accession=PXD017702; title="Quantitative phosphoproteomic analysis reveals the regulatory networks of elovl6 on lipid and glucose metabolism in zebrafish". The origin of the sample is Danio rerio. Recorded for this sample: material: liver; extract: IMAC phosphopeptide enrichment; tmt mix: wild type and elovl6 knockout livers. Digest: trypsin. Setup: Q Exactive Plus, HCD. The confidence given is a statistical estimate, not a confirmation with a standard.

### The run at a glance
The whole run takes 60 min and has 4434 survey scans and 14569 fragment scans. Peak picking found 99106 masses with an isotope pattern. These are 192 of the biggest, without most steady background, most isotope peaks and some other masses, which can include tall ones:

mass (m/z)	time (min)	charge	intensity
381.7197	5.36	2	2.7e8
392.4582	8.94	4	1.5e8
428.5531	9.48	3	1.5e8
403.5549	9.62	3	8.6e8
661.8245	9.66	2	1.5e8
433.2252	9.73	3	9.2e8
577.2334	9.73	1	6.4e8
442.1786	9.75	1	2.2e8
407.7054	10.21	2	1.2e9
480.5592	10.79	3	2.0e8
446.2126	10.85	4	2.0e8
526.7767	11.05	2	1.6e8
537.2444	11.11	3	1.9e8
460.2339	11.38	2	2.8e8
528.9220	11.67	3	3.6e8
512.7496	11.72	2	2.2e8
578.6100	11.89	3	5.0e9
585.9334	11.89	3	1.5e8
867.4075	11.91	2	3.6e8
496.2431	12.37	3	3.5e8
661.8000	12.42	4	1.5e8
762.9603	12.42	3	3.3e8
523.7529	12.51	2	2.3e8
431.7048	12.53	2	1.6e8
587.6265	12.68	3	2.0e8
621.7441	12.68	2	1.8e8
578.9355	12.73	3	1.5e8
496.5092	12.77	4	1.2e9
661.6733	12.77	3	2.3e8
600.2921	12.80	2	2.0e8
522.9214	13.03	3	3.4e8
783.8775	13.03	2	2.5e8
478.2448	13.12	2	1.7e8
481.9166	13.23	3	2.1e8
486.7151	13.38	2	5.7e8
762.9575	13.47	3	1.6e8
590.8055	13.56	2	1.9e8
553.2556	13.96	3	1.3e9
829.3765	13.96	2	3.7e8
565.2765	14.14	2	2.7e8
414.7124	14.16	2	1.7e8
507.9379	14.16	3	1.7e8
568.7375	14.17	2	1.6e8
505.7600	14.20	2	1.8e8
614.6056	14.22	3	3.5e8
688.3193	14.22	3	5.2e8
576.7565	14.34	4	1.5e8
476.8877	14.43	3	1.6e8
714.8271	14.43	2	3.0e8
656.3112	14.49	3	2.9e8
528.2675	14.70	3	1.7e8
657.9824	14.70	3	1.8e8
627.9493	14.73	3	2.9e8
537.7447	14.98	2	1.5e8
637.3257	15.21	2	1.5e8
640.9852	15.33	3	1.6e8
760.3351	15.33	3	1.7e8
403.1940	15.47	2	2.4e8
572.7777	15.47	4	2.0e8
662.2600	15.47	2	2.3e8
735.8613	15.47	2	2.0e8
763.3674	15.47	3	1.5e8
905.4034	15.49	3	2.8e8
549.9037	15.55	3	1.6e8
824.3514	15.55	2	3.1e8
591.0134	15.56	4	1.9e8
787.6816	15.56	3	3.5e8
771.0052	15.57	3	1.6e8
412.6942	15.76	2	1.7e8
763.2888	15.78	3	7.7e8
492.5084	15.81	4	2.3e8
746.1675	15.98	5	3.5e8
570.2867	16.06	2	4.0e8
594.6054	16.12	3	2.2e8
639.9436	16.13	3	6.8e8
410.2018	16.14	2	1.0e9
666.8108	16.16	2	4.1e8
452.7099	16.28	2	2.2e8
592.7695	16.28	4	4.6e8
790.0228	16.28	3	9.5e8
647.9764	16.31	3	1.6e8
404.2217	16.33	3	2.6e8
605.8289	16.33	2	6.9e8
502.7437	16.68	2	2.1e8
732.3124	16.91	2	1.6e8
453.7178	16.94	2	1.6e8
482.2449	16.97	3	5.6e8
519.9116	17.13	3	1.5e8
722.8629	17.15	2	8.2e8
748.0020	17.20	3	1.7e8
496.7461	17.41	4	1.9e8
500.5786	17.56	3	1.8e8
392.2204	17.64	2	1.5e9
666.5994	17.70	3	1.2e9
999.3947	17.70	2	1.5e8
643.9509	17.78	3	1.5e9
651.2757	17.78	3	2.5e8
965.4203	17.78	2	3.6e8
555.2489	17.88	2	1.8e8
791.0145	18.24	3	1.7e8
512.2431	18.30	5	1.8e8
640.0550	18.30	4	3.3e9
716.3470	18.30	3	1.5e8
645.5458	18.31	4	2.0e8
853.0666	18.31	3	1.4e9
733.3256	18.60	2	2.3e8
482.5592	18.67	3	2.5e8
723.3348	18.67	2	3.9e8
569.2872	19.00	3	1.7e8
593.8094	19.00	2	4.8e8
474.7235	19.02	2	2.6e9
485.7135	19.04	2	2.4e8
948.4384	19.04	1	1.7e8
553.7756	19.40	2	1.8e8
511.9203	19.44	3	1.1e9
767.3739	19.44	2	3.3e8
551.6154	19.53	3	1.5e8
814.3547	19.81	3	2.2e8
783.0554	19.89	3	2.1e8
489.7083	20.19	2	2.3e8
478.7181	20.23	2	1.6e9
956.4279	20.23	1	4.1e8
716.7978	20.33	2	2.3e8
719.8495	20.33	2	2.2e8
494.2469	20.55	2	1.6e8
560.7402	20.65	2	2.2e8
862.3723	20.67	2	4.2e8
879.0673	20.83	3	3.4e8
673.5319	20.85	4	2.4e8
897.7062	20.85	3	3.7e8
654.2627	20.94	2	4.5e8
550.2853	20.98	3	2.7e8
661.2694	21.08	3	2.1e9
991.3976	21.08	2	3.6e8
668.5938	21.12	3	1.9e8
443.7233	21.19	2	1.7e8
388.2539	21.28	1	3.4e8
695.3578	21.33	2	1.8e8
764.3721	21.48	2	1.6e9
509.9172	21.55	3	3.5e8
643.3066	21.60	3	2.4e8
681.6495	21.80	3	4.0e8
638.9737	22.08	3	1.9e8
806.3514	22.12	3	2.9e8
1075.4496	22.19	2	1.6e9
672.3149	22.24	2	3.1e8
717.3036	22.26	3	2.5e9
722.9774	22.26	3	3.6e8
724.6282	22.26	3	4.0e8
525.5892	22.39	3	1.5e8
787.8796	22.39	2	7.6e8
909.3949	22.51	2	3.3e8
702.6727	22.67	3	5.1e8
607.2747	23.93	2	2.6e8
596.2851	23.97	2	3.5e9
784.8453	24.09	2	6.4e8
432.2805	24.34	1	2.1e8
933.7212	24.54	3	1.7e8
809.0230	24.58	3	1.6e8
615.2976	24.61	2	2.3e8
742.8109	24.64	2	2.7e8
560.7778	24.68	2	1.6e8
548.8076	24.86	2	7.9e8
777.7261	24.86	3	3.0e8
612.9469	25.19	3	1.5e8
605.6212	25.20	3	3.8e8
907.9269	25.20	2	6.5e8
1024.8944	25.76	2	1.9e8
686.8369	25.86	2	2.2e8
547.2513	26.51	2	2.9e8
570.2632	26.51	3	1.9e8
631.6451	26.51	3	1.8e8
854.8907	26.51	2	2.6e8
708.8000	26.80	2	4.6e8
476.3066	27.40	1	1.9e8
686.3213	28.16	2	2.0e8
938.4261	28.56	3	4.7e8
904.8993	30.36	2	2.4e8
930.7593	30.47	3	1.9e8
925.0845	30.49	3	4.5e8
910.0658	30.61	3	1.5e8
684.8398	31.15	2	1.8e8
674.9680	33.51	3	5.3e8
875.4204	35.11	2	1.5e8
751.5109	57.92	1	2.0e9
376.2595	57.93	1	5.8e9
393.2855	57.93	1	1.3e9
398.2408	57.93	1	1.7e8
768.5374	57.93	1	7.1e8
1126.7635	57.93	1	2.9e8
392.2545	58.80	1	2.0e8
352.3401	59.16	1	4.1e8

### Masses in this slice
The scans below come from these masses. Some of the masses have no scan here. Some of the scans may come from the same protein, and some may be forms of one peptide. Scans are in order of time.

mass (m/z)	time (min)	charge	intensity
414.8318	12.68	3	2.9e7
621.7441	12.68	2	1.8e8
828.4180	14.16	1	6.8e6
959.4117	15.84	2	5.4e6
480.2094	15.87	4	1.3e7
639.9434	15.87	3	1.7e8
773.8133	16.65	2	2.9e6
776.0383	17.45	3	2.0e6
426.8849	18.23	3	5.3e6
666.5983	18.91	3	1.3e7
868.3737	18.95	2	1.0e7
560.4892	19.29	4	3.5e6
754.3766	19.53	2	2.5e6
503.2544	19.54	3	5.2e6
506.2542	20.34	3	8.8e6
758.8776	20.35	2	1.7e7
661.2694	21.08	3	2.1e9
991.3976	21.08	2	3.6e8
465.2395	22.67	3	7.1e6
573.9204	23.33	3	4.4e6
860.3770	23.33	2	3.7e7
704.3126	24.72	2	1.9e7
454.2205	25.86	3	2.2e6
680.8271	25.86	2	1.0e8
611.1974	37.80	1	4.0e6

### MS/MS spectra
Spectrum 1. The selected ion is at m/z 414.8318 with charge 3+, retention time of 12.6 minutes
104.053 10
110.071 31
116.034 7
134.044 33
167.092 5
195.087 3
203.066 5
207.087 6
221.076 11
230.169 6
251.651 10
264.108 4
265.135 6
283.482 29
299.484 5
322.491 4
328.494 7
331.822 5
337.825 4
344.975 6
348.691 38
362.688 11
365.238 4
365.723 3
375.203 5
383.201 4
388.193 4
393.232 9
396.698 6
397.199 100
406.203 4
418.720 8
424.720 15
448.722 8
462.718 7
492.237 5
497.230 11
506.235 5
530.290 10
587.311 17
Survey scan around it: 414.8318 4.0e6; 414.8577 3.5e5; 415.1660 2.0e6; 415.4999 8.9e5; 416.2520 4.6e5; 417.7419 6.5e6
Likeliest peptide: [TMT6plex]-YHGHS[Phospho]MSD
Assignment confidence: 0.98
Other contenders: none
From: Pyruvate dehydrogenase E1 subunit alpha 1a isoform X1 (pdha1a, A0AC58JI97)
Ions assigned:
104.053 10 Imm-M
110.071 31 Imm-H
116.034 7 y1-18
134.044 33 y1
167.092 5 HG-28 internal
195.087 3 HG internal
203.066 5 y2-18
207.087 6 unassigned
221.076 11 y2
230.169 6 tag ion
251.651 10 unassigned
264.108 4 unassigned
265.135 6 unassigned
283.482 29 unassigned
299.484 5 unassigned
322.491 4 unassigned
328.494 7 unassigned
331.822 5 unassigned
337.825 4 unassigned
344.975 6 unassigned
348.691 38 unassigned
362.688 11 b4^2
365.238 4 a1
365.723 3 unassigned
375.203 5 unassigned
383.201 4 unassigned
388.193 4 unassigned
393.232 9 b1
396.698 6 unassigned
397.199 100 b5-98^2
406.203 4 unassigned
418.720 8 unassigned
424.720 15 unassigned
448.722 8 unassigned
462.718 7 b6-98^2
492.237 5 unassigned
497.230 11 unassigned
506.235 5 b7-98^2
530.290 10 b2
587.311 17 b3

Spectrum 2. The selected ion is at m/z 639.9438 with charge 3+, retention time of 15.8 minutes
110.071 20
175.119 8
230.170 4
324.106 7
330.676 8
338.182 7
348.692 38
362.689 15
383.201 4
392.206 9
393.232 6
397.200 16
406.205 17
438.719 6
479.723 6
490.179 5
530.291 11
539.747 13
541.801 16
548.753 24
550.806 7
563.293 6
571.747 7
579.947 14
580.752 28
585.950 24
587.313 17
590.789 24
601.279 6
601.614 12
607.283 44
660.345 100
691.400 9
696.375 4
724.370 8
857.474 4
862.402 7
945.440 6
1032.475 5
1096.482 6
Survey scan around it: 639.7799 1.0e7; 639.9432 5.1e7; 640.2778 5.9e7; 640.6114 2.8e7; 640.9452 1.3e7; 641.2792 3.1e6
Relative to scan 1, the neutral mass is about 675.34 Da heavier. Shared peaks include that scan's b1, b2, b3 and b4^2.
Likeliest peptide: [TMT6plex]-YHGHSM[Oxidation]SDPGVS[Phospho]YR
Assignment confidence: 0.99
Other contenders: none
From: Pyruvate dehydrogenase E1 subunit alpha 1a isoform X1 (pdha1a, A0AC58JI97)
Ions assigned:
110.071 20 Imm-H
175.119 8 y1
230.170 4 tag ion
324.106 7 unassigned
330.676 8 y6-98^2
338.182 7 y2
348.692 38 unassigned
362.689 15 b4^2
383.201 4 unassigned
392.206 9 unassigned
393.232 6 b1
397.200 16 b5-18^2
406.205 17 b5^2
438.719 6 unassigned
479.723 6 b6^2
490.179 5 unassigned
530.291 11 b2
539.747 13 unassigned
541.801 16 unassigned
548.753 24 unassigned
550.806 7 unassigned
563.293 6 y5-98
571.747 7 b8-18^2
579.947 14 unassigned
580.752 28 b8^2
585.950 24 unassigned
587.313 17 b3
590.789 24 unassigned
601.279 6 unassigned
601.614 12 unassigned
607.283 44 prec-98^3
660.345 100 y6-98
691.400 9 unassigned
696.375 4 a4
724.370 8 b4
857.474 4 unassigned
862.402 7 y8-98
945.440 6 unassigned
1032.475 5 unassigned
1096.482 6 unassigned

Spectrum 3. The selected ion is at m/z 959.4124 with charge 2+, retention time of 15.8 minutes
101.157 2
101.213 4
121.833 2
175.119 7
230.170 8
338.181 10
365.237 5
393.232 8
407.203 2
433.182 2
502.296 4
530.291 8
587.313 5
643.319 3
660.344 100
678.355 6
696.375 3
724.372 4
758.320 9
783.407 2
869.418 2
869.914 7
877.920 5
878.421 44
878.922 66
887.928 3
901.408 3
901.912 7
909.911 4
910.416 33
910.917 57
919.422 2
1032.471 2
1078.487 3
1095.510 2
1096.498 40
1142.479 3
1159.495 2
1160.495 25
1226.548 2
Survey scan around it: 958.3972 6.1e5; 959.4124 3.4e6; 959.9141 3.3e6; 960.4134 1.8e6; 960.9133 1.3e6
Same neutral mass as scan 2, in a different charge state and at about the same time. Shared peaks include that scan's b1, b2, b3, b4, y1 and y2.
Likeliest peptide: [TMT6plex]-YHGHSM[Oxidation]SDPGVS[Phospho]YR
Assignment confidence: 0.99
Other contenders: none
From: Pyruvate dehydrogenase E1 subunit alpha 1a isoform X1 (pdha1a, A0AC58JI97)
Ions assigned:
101.157 2 unassigned
101.213 4 unassigned
121.833 2 unassigned
175.119 7 y1
230.170 8 tag ion
338.181 10 y2
365.237 5 a1
393.232 8 b1
407.203 2 y3-98
433.182 2 unassigned
502.296 4 a2
530.291 8 b2
587.313 5 b3
643.319 3 unassigned
660.344 100 y6-98
678.355 6 unassigned
696.375 3 a4
724.372 4 b4
758.320 9 y6
783.407 2 unassigned
869.418 2 unassigned
869.914 7 unassigned
877.920 5 unassigned
878.421 44 unassigned
878.922 66 unassigned
887.928 3 unassigned
901.408 3 unassigned
901.912 7 unassigned
909.911 4 unassigned
910.416 33 prec-98^2
910.917 57 prec-98^2 isotope
919.422 2 unassigned
1032.471 2 unassigned
1078.487 3 unassigned
1095.510 2 unassigned
1096.498 40 b8-64
1142.479 3 b8-18
1159.495 2 unassigned
1160.495 25 b8
1226.548 2 unassigned

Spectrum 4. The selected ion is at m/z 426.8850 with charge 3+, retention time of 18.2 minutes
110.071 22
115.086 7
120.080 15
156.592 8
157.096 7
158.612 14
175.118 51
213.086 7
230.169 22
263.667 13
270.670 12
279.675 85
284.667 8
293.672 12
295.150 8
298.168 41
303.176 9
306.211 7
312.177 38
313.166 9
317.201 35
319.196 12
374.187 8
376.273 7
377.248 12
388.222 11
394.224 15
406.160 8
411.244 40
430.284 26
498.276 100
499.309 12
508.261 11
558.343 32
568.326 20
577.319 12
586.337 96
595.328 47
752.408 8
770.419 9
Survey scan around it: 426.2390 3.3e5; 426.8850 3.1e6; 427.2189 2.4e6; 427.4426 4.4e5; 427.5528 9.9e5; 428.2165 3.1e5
Likeliest peptide: [TMT6plex]-SLSS[Phospho]PSVHR
Assignment confidence: 0.65
Other contenders: [TMT6plex]-SLS[Phospho]SPSVHR, 0.35
Same sequence; the site is what is uncertain.
From: Kinesin-like protein KIF13B isoform X1 (kif13ba, A0A8M2BH26)
Ions assigned for the first candidate:
110.071 22 Imm-H
115.086 7 unassigned
120.080 15 unassigned
156.592 8 y2^2
157.096 7 unassigned
158.612 14 unassigned
175.118 51 y1
213.086 7 unassigned
230.169 22 tag ion
263.667 13 unassigned
270.670 12 unassigned
279.675 85 unassigned
284.667 8 unassigned
293.672 12 unassigned
295.150 8 y2-17
298.168 41 y5^2
303.176 9 unassigned
306.211 7 unassigned
312.177 38 y2
313.166 9 unassigned
317.201 35 b1
319.196 12 unassigned
374.187 8 unassigned
376.273 7 unassigned
377.248 12 unassigned
388.222 11 unassigned
394.224 15 prec-98^3
406.160 8 unassigned
411.244 40 y3
430.284 26 b2
498.276 100 y4
499.309 12 b3-18
508.261 11 unassigned
558.343 32 unassigned
568.326 20 unassigned
577.319 12 y5-18
586.337 96 b4-98
595.328 47 y5
752.408 8 unassigned
770.419 9 b6-98

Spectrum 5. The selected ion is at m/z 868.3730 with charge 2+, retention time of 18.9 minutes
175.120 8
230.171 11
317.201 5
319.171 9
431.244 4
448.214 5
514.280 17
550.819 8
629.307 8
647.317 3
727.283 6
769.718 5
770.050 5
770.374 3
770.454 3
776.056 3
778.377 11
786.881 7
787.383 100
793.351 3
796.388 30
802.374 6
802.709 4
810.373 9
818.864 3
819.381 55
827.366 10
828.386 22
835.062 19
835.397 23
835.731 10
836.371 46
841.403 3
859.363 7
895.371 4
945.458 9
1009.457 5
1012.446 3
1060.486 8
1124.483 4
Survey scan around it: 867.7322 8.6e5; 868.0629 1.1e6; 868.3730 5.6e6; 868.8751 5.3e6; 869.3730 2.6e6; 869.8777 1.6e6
Likeliest peptide: [TMT6plex]-SNT[Phospho]DSVVM[Oxidation]EESGR
Assignment confidence: 0.99
Other contenders: none
From: Tuberin isoform X2 (tsc2, A0AC58JCF9)
Ions assigned:
175.120 8 y1
230.171 11 tag ion
317.201 5 b1
319.171 9 y3
431.244 4 b2
448.214 5 y4
514.280 17 b3-98
550.819 8 unassigned
629.307 8 b4-98
647.317 3 unassigned
727.283 6 b4
769.718 5 unassigned
770.050 5 unassigned
770.374 3 unassigned
770.454 3 unassigned
776.056 3 unassigned
778.377 11 unassigned
786.881 7 unassigned
787.383 100 unassigned
793.351 3 unassigned
796.388 30 unassigned
802.374 6 unassigned
802.709 4 unassigned
810.373 9 unassigned
818.864 3 unassigned
819.381 55 prec-98^2
827.366 10 unassigned
828.386 22 unassigned
835.062 19 unassigned
835.397 23 unassigned
835.731 10 unassigned
836.371 46 prec-64^2
841.403 3 unassigned
859.363 7 prec-18^2
895.371 4 b6-18
945.458 9 y9-64
1009.457 5 y9
1012.446 3 b7
1060.486 8 y10-64
1124.483 4 y10

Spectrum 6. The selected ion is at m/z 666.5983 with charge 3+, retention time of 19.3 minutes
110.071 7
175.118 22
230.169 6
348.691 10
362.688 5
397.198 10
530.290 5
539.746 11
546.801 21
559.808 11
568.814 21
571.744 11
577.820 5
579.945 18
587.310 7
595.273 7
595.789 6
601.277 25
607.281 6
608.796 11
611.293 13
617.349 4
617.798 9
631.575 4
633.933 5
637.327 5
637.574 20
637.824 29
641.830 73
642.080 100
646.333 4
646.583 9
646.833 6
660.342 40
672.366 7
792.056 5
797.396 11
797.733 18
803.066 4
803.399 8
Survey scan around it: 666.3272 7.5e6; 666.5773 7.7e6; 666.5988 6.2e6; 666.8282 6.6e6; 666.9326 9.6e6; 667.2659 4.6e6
Compared with scan 3, this peptide measures about 79.96 Da heavier. Recurring here: scan 3's b2, b3 and y1.
Likeliest peptide: [TMT6plex]-YHGHS[Phospho]M[Oxidation]SDPGVS[Phospho]YR
Assignment confidence: 0.80
Other contenders: [TMT6plex]-YHGHSM[Oxidation]S[Phospho]DPGVS[Phospho]YR, 0.10
Same sequence; the site is what is uncertain.
From: Pyruvate dehydrogenase E1 subunit alpha 1a isoform X1 (pdha1a, A0AC58JI97)
Ions assigned for the first candidate:
110.071 7 Imm-H
175.118 22 y1
230.169 6 tag ion
348.691 10 unassigned
362.688 5 b4^2
397.198 10 b5-98^2
530.290 5 b2
539.746 11 unassigned
546.801 21 unassigned
559.808 11 unassigned
568.814 21 unassigned
571.744 11 b8-98^2
577.820 5 unassigned
579.945 18 unassigned
587.310 7 b3
595.273 7 unassigned
595.789 6 unassigned
601.277 25 unassigned
607.281 6 unassigned
608.796 11 unassigned
611.293 13 unassigned
617.349 4 unassigned
617.798 9 unassigned
631.575 4 unassigned
633.933 5 prec-98^3
637.327 5 unassigned
637.574 20 unassigned
637.824 29 unassigned
641.830 73 unassigned
642.080 100 unassigned
646.333 4 unassigned
646.583 9 unassigned
646.833 6 unassigned
660.342 40 y6-98
672.366 7 unassigned
792.056 5 unassigned
797.396 11 unassigned
797.733 18 unassigned
803.066 4 unassigned
803.399 8 unassigned

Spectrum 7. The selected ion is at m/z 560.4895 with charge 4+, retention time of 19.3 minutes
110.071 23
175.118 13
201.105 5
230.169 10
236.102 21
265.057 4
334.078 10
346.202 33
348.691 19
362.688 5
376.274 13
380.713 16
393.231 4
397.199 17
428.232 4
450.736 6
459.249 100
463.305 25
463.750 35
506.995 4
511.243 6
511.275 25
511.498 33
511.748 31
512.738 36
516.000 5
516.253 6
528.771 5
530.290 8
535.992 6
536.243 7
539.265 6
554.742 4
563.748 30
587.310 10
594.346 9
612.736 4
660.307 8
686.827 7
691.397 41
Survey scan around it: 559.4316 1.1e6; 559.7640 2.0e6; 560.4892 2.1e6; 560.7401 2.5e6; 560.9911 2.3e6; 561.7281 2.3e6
Relative to scan 1, the neutral mass is about 996.46 Da heavier. Recurring here: that scan's b1, b2, b3 and b4^2.
Likeliest peptide: [TMT6plex]-YHGHS[Phospho]MSDPGVS[Phospho]YRTR
Assignment confidence: 0.50
Other contenders: [TMT6plex]-YHGHS[Phospho]MSDPGVSYRT[Phospho]R, 0.30
Same sequence; the site is what is uncertain.
From: Pyruvate dehydrogenase E1 subunit alpha 1a isoform X1 (pdha1a, A0AC58JI97), if the peptide is right
Ions assigned for the first candidate:
110.071 23 Imm-H
175.118 13 y1
201.105 5 unassigned
230.169 10 tag ion
236.102 21 unassigned
265.057 4 unassigned
334.078 10 unassigned
346.202 33 unassigned
348.691 19 unassigned
362.688 5 b4^2
376.274 13 unassigned
380.713 16 unassigned
393.231 4 b1
397.199 17 b5-98^2
428.232 4 unassigned
450.736 6 unassigned
459.249 100 y8-98^2
463.305 25 unassigned
463.750 35 unassigned
506.995 4 unassigned
511.243 6 unassigned
511.275 25 unassigned
511.498 33 unassigned
511.748 31 unassigned
512.738 36 unassigned
516.000 5 unassigned
516.253 6 unassigned
528.771 5 unassigned
530.290 8 b2
535.992 6 prec-98^4
536.243 7 prec-98^4 isotope
539.265 6 unassigned
554.742 4 unassigned
563.748 30 b8-98^2
587.310 10 b3
594.346 9 unassigned
612.736 4 b8^2
660.307 8 unassigned
686.827 7 unassigned
691.397 41 unassigned

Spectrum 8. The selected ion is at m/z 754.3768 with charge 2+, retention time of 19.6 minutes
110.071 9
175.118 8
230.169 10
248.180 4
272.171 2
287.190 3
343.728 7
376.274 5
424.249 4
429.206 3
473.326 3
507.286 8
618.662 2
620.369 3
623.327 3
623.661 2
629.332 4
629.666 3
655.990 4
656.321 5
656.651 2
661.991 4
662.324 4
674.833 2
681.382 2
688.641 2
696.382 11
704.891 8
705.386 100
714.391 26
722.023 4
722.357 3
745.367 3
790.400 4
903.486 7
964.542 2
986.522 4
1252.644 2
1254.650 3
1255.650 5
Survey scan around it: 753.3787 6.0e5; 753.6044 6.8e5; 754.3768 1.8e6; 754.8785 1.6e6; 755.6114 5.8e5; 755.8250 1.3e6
Likeliest peptide: [TMT6plex]-GHT[Phospho]ISVSAPSSR
Assignment confidence: 0.99
Other contenders: none
From: Tuberin isoform X2 (tsc2, A0AC58JCF9)
Ions assigned:
110.071 9 Imm-H
175.118 8 y1
230.169 10 tag ion
248.180 4 unassigned
272.171 2 unassigned
287.190 3 b1
343.728 7 unassigned
376.274 5 unassigned
424.249 4 b2
429.206 3 y4-17
473.326 3 unassigned
507.286 8 b3-98
618.662 2 unassigned
620.369 3 b4-98
623.327 3 unassigned
623.661 2 unassigned
629.332 4 unassigned
629.666 3 unassigned
655.990 4 unassigned
656.321 5 unassigned
656.651 2 unassigned
661.991 4 unassigned
662.324 4 unassigned
674.833 2 unassigned
681.382 2 unassigned
688.641 2 unassigned
696.382 11 unassigned
704.891 8 unassigned
705.386 100 prec-98^2
714.391 26 unassigned
722.023 4 unassigned
722.357 3 unassigned
745.367 3 prec-18^2
790.400 4 y8
903.486 7 y9
964.542 2 b8-98
986.522 4 y10-98
1252.644 2 unassigned
1254.650 3 unassigned
1255.650 5 unassigned

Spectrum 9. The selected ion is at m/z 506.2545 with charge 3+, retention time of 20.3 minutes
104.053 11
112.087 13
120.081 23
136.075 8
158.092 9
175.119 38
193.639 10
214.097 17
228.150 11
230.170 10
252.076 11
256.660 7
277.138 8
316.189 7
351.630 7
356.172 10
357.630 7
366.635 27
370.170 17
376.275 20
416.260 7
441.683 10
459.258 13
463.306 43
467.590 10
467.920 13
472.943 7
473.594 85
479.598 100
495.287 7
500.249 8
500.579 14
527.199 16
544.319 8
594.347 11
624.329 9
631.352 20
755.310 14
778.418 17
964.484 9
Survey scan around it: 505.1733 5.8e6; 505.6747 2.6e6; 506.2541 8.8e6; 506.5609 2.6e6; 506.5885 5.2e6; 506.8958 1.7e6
Likeliest peptide: [TMT6plex]-RS[Phospho]GEFSQQLR
Assignment confidence: 0.99
Other contenders: none
From: Kinesin-like protein KIF13B isoform X1 (kif13ba, A0A8M2BH26)
Ions assigned:
104.053 11 unassigned
112.087 13 Imm-R-17
120.081 23 Imm-F
136.075 8 unassigned
158.092 9 y1-17
175.119 38 y1
193.639 10 b1^2
214.097 17 unassigned
228.150 11 b2-98^2
230.170 10 tag ion
252.076 11 unassigned
256.660 7 b3-98^2
277.138 8 b2^2
316.189 7 unassigned
351.630 7 unassigned
356.172 10 unassigned
357.630 7 unassigned
366.635 27 unassigned
370.170 17 b4^2
376.275 20 unassigned
416.260 7 y3
441.683 10 unassigned
459.258 13 unassigned
463.306 43 unassigned
467.590 10 unassigned
467.920 13 unassigned
472.943 7 unassigned
473.594 85 prec-98^3
479.598 100 unassigned
495.287 7 unassigned
500.249 8 prec-18^3
500.579 14 prec-17^3
527.199 16 unassigned
544.319 8 y4
594.347 11 unassigned
624.329 9 unassigned
631.352 20 y5
755.310 14 unassigned
778.418 17 y6
964.484 9 y8

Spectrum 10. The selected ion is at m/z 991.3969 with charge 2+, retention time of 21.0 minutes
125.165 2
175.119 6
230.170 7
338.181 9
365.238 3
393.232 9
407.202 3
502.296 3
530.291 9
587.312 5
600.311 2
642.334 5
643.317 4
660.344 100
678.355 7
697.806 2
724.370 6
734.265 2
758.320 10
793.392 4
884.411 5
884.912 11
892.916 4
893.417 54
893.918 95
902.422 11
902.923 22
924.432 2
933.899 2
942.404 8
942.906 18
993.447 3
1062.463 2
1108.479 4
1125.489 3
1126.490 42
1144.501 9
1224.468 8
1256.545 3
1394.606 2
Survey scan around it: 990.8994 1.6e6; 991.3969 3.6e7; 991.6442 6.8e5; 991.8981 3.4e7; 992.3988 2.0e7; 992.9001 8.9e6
Relative to scan 3, the neutral mass is about 63.97 Da heavier. Shared peaks include scan 3's b1, b2, b3, b4, y1, y2 and y6. Moved by the same mass: scan 3's b8 to 1224.47.
Likeliest peptide: [TMT6plex]-YHGHS[Phospho]MSDPGVS[Phospho]YR
Assignment confidence: 0.98
Other contenders: none
From: Pyruvate dehydrogenase E1 subunit alpha 1a isoform X1 (pdha1a, A0AC58JI97)
Ions assigned:
125.165 2 unassigned
175.119 6 y1
230.170 7 tag ion
338.181 9 y2
365.238 3 a1
393.232 9 b1
407.202 3 y3-98
502.296 3 a2
530.291 9 b2
587.312 5 b3
600.311 2 unassigned
642.334 5 unassigned
643.317 4 unassigned
660.344 100 y6-98
678.355 7 unassigned
697.806 2 unassigned
724.370 6 b4
734.265 2 unassigned
758.320 10 y6
793.392 4 b5-98
884.411 5 unassigned
884.912 11 unassigned
892.916 4 unassigned
893.417 54 unassigned
893.918 95 unassigned
902.422 11 unassigned
902.923 22 unassigned
924.432 2 b6-98
933.899 2 unassigned
942.404 8 prec-98^2
942.906 18 prec-98^2 isotope
993.447 3 y9-98
1062.463 2 unassigned
1108.479 4 unassigned
1125.489 3 unassigned
1126.490 42 b8-98
1144.501 9 unassigned
1224.468 8 b8
1256.545 3 unassigned
1394.606 2 unassigned

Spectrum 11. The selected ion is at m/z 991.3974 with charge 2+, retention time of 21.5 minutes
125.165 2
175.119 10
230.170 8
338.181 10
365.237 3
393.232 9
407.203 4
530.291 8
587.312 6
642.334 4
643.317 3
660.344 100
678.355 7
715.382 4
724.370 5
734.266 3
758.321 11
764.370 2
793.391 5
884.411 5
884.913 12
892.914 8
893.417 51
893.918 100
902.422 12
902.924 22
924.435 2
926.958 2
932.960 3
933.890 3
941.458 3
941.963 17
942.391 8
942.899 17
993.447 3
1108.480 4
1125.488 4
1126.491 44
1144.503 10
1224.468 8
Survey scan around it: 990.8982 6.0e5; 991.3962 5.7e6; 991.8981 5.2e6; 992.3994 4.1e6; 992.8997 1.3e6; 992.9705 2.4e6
Same precursor as scan 10. The peaks in common include scan 10's b1, b2, b3, b4, b8, y1, y2 and y6.
Likeliest peptide: [TMT6plex]-YHGHS[Phospho]MSDPGVS[Phospho]YR
Assignment confidence: 0.98
Other contenders: none
From: Pyruvate dehydrogenase E1 subunit alpha 1a isoform X1 (pdha1a, A0AC58JI97)
Ions assigned:
125.165 2 unassigned
175.119 10 y1
230.170 8 tag ion
338.181 10 y2
365.237 3 a1
393.232 9 b1
407.203 4 y3-98
530.291 8 b2
587.312 6 b3
642.334 4 unassigned
643.317 3 unassigned
660.344 100 y6-98
678.355 7 unassigned
715.382 4 unassigned
724.370 5 b4
734.266 3 unassigned
758.321 11 y6
764.370 2 unassigned
793.391 5 b5-98
884.411 5 unassigned
884.913 12 unassigned
892.914 8 unassigned
893.417 51 unassigned
893.918 100 unassigned
902.422 12 unassigned
902.924 22 unassigned
924.435 2 b6-98
926.958 2 unassigned
932.960 3 unassigned
933.890 3 unassigned
941.458 3 unassigned
941.963 17 unassigned
942.391 8 unassigned
942.899 17 unassigned
993.447 3 y9-98
1108.480 4 unassigned
1125.488 4 unassigned
1126.491 44 b8-98
1144.503 10 unassigned
1224.468 8 b8

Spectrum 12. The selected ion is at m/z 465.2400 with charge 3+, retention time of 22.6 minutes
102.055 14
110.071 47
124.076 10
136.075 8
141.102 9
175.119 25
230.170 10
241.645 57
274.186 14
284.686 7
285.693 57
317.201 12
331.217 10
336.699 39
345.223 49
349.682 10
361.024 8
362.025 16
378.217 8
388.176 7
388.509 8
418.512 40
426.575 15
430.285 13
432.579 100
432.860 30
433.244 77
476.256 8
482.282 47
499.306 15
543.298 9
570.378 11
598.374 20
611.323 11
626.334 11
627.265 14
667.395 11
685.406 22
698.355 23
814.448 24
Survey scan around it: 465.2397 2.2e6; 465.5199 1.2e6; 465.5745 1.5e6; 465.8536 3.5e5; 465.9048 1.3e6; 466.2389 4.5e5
Likeliest peptide: [TMT6plex]-SIS[Phospho]VSEHAVR
Assignment confidence: 0.99
Other contenders: none
From: Tuberin isoform X2 (tsc2, A0AC58JCF9)
Ions assigned:
102.055 14 Imm-E
110.071 47 Imm-H
124.076 10 unassigned
136.075 8 unassigned
141.102 9 unassigned
175.119 25 y1
230.170 10 tag ion
241.645 57 y4^2
274.186 14 y2
284.686 7 unassigned
285.693 57 unassigned
317.201 12 b1
331.217 10 unassigned
336.699 39 unassigned
345.223 49 y3
349.682 10 y6^2
361.024 8 unassigned
362.025 16 unassigned
378.217 8 unassigned
388.176 7 unassigned
388.509 8 unassigned
418.512 40 unassigned
426.575 15 unassigned
430.285 13 b2
432.579 100 prec-98^3
432.860 30 unassigned
433.244 77 unassigned
476.256 8 b7-98^2
482.282 47 y4
499.306 15 b3-98
543.298 9 unassigned
570.378 11 unassigned
598.374 20 b4-98
611.323 11 y5
626.334 11 unassigned
627.265 14 unassigned
667.395 11 unassigned
685.406 22 b5-98
698.355 23 y6
814.448 24 b6-98

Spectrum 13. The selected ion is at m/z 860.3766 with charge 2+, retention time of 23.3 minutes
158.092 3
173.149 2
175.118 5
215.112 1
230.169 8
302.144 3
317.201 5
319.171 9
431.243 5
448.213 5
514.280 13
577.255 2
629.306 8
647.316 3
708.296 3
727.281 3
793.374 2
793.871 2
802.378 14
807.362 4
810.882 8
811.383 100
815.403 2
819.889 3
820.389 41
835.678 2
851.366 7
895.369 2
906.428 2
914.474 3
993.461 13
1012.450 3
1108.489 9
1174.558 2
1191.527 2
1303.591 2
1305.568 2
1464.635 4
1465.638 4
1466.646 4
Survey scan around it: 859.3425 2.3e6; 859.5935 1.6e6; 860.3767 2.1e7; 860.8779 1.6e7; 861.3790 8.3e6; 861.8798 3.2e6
Compared with scan 5, the neutral mass is about 15.99 Da lighter. Recurring here: scan 5's b1, b2, b4, b7, y1, y3 and y4. Moved by the same mass: that scan's y9 to 993.46, y10 to 1108.49.
Likeliest peptide: [TMT6plex]-SNT[Phospho]DSVVMEESGR
Assignment confidence: 0.99
Other contenders: none
From: Tuberin isoform X2 (tsc2, A0AC58JCF9)
Ions assigned:
158.092 3 y1-17
173.149 2 unassigned
175.118 5 y1
215.112 1 y2-17
230.169 8 tag ion
302.144 3 y3-17
317.201 5 b1
319.171 9 y3
431.243 5 b2
448.213 5 y4
514.280 13 b3-98
577.255 2 y5
629.306 8 b4-98
647.316 3 unassigned
708.296 3 y6
727.281 3 b4
793.374 2 unassigned
793.871 2 unassigned
802.378 14 unassigned
807.362 4 y7
810.882 8 unassigned
811.383 100 prec-98^2
815.403 2 b6-98
819.889 3 unassigned
820.389 41 unassigned
835.678 2 unassigned
851.366 7 prec-18^2
895.369 2 b6-18
906.428 2 y8
914.474 3 b7-98
993.461 13 y9
1012.450 3 b7
1108.489 9 y10
1174.558 2 b9-98
1191.527 2 y11-98
1303.591 2 b10-98
1305.568 2 y12-98
1464.635 4 unassigned
1465.638 4 unassigned
1466.646 4 unassigned

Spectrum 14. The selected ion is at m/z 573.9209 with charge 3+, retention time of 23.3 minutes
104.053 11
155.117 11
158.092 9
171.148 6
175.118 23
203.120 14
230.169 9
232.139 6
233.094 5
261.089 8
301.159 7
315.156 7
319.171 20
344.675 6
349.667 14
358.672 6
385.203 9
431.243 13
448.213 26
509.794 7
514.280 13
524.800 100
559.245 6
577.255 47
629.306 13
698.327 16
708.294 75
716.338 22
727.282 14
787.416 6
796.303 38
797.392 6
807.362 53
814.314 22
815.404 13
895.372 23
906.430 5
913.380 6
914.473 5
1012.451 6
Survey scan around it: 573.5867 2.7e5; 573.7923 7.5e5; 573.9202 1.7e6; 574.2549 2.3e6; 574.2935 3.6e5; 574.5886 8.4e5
Same neutral mass as scan 13, in a different charge state and at about the same time. The peaks in common include that scan's b7, y1, y3, y4, y5, y6, y7 and y8.
Likeliest peptide: [TMT6plex]-SNT[Phospho]DSVVMEESGR
Assignment confidence: 0.95
Other contenders: none
From: Tuberin isoform X2 (tsc2, A0AC58JCF9)
Ions assigned:
104.053 11 Imm-M
155.117 11 unassigned
158.092 9 y1-17
171.148 6 unassigned
175.118 23 y1
203.120 14 unassigned
230.169 9 tag ion
232.139 6 y2
233.094 5 ME-28 internal
261.089 8 ME internal
301.159 7 y3-18
315.156 7 unassigned
319.171 20 y3
344.675 6 unassigned
349.667 14 unassigned
358.672 6 unassigned
385.203 9 unassigned
431.243 13 b2
448.213 26 y4
509.794 7 unassigned
514.280 13 b3-98
524.800 100 unassigned
559.245 6 y5-18
577.255 47 y5
629.306 13 b4-98
698.327 16 unassigned
708.294 75 y6
716.338 22 b5-98
727.282 14 b4
787.416 6 unassigned
796.303 38 b5-18
797.392 6 unassigned
807.362 53 y7
814.314 22 b5
815.404 13 b6-98
895.372 23 b6-18
906.430 5 y8
913.380 6 b6
914.473 5 b7-98
1012.451 6 b7

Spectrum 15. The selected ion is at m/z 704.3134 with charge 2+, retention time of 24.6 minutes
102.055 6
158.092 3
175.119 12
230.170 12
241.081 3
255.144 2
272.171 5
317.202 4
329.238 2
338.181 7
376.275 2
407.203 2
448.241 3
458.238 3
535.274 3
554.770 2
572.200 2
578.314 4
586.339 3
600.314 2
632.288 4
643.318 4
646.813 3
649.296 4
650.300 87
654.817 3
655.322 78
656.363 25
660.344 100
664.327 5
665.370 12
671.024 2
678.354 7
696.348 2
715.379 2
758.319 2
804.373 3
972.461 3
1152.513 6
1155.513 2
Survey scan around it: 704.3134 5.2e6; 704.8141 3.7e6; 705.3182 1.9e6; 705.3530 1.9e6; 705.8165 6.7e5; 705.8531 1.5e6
Compared with scan 10, the neutral mass is about 574.17 Da lighter. Shared peaks include scan 10's y1, y2 and y6. Moved by the same mass: that scan's b8 to 650.30 (b4 here).
Likeliest peptide: [TMT6plex]-SMSDPGVS[Phospho]YR
Assignment confidence: 0.99
Other contenders: none
From: Pyruvate dehydrogenase E1 subunit alpha 1a isoform X1 (pdha1a, A0AC58JI97)
Ions assigned:
102.055 6 unassigned
158.092 3 y1-17
175.119 12 y1
230.170 12 tag ion
241.081 3 unassigned
255.144 2 unassigned
272.171 5 unassigned
317.202 4 b1
329.238 2 unassigned
338.181 7 y2
376.275 2 unassigned
407.203 2 y3-98
448.241 3 b2
458.238 3 unassigned
535.274 3 b3
554.770 2 unassigned
572.200 2 unassigned
578.314 4 unassigned
586.339 3 unassigned
600.314 2 unassigned
632.288 4 b4-18
643.318 4 unassigned
646.813 3 unassigned
649.296 4 unassigned
650.300 87 b4
654.817 3 unassigned
655.322 78 prec-98^2
656.363 25 unassigned
660.344 100 y6-98
664.327 5 unassigned
665.370 12 unassigned
671.024 2 unassigned
678.354 7 unassigned
696.348 2 unassigned
715.379 2 unassigned
758.319 2 y6
804.373 3 b6
972.461 3 b8-98
1152.513 6 unassigned
1155.513 2 unassigned

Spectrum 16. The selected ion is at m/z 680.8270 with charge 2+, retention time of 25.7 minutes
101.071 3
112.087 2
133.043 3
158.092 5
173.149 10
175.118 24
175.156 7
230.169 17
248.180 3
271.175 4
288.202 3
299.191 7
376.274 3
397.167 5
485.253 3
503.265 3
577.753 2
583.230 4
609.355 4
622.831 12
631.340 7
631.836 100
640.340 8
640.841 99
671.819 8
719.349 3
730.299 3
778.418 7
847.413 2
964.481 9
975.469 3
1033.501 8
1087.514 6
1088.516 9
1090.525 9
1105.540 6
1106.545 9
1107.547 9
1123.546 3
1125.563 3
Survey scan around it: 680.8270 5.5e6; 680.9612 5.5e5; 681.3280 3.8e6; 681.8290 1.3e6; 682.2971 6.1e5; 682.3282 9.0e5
Against scan 9, the neutral mass is about 156.10 Da lighter. Shared peaks include scan 9's y1, y6 and y8.
Likeliest peptide: [TMT6plex]-S[Phospho]GEFSQQLR
Assignment confidence: 0.99
Other contenders: none
From: Kinesin-like protein KIF13B isoform X1 (kif13ba, A0A8M2BH26)
Ions assigned:
101.071 3 Imm-Q
112.087 2 Imm-R-17
133.043 3 unassigned
158.092 5 y1-17
173.149 10 unassigned
175.118 24 y1
175.156 7 unassigned
230.169 17 tag ion
248.180 3 unassigned
271.175 4 y2-17
288.202 3 y2
299.191 7 unassigned
376.274 3 unassigned
397.167 5 b1
485.253 3 b3-98
503.265 3 unassigned
577.753 2 unassigned
583.230 4 b3
609.355 4 unassigned
622.831 12 unassigned
631.340 7 unassigned
631.836 100 prec-98^2
640.340 8 unassigned
640.841 99 unassigned
671.819 8 prec-18^2
719.349 3 b5-98
730.299 3 b4
778.418 7 y6
847.413 2 b6-98
964.481 9 y8
975.469 3 b7-98
1033.501 8 unassigned
1087.514 6 unassigned
1088.516 9 unassigned
1090.525 9 unassigned
1105.540 6 unassigned
1106.545 9 unassigned
1107.547 9 unassigned
1123.546 3 unassigned
1125.563 3 unassigned

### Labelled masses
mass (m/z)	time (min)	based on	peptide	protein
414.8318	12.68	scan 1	[TMT6plex]-YHGHS[Phospho]MSD	pdha1a
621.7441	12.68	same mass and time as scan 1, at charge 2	[TMT6plex]-YHGHS[Phospho]MSD	pdha1a
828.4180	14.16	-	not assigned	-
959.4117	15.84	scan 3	[TMT6plex]-YHGHSM[Oxidation]SDPGVS[Phospho]YR	pdha1a
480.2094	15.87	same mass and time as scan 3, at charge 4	[TMT6plex]-YHGHSM[Oxidation]SDPGVS[Phospho]YR	pdha1a
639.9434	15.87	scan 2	[TMT6plex]-YHGHSM[Oxidation]SDPGVS[Phospho]YR	pdha1a
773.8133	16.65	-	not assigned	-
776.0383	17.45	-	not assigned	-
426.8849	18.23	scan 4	[TMT6plex]-SLSS[Phospho]PSVHR (site uncertain)	kif13ba
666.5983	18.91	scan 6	[TMT6plex]-YHGHS[Phospho]M[Oxidation]SDPGVS[Phospho]YR (site uncertain)	pdha1a
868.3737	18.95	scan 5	[TMT6plex]-SNT[Phospho]DSVVM[Oxidation]EESGR	tsc2
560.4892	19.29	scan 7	[TMT6plex]-YHGHS[Phospho]MSDPGVS[Phospho]YRTR (uncertain)	pdha1a, if the peptide is right
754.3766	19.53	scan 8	[TMT6plex]-GHT[Phospho]ISVSAPSSR	tsc2
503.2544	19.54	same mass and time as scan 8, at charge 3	[TMT6plex]-GHT[Phospho]ISVSAPSSR	tsc2
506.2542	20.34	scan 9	[TMT6plex]-RS[Phospho]GEFSQQLR	kif13ba
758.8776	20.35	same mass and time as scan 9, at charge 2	[TMT6plex]-RS[Phospho]GEFSQQLR	kif13ba
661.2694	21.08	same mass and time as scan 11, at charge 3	[TMT6plex]-YHGHS[Phospho]MSDPGVS[Phospho]YR	pdha1a
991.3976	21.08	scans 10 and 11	[TMT6plex]-YHGHS[Phospho]MSDPGVS[Phospho]YR	pdha1a
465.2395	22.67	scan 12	[TMT6plex]-SIS[Phospho]VSEHAVR	tsc2
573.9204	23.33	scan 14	[TMT6plex]-SNT[Phospho]DSVVMEESGR	tsc2
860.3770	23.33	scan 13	[TMT6plex]-SNT[Phospho]DSVVMEESGR	tsc2
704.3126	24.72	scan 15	[TMT6plex]-SMSDPGVS[Phospho]YR	pdha1a
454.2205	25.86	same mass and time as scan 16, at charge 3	[TMT6plex]-S[Phospho]GEFSQQLR	kif13ba
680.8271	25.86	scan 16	[TMT6plex]-S[Phospho]GEFSQQLR	kif13ba
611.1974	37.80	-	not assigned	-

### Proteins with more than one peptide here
- Scans 1, 2, 3, 6, 10, 11 and 15: 3 peptides of Pyruvate dehydrogenase E1 subunit alpha 1a isoform X1 (pdha1a, A0AC58JI97). These scans cover residues 503-516 of its 604 residues. Scan 7 may belong here too.
- Scans 4, 9 and 16: 3 peptides of Kinesin-like protein KIF13B isoform X1 (kif13ba, A0A8M2BH26). These scans cover residues 1398-1406 and 1795-1804 of its 1822 residues.
- Scans 5, 8, 12, 13 and 14: 3 peptides of Tuberin isoform X2 (tsc2, A0AC58JCF9). These scans cover residues 978-987, 1278-1290 and 1471-1482 of its 1818 residues.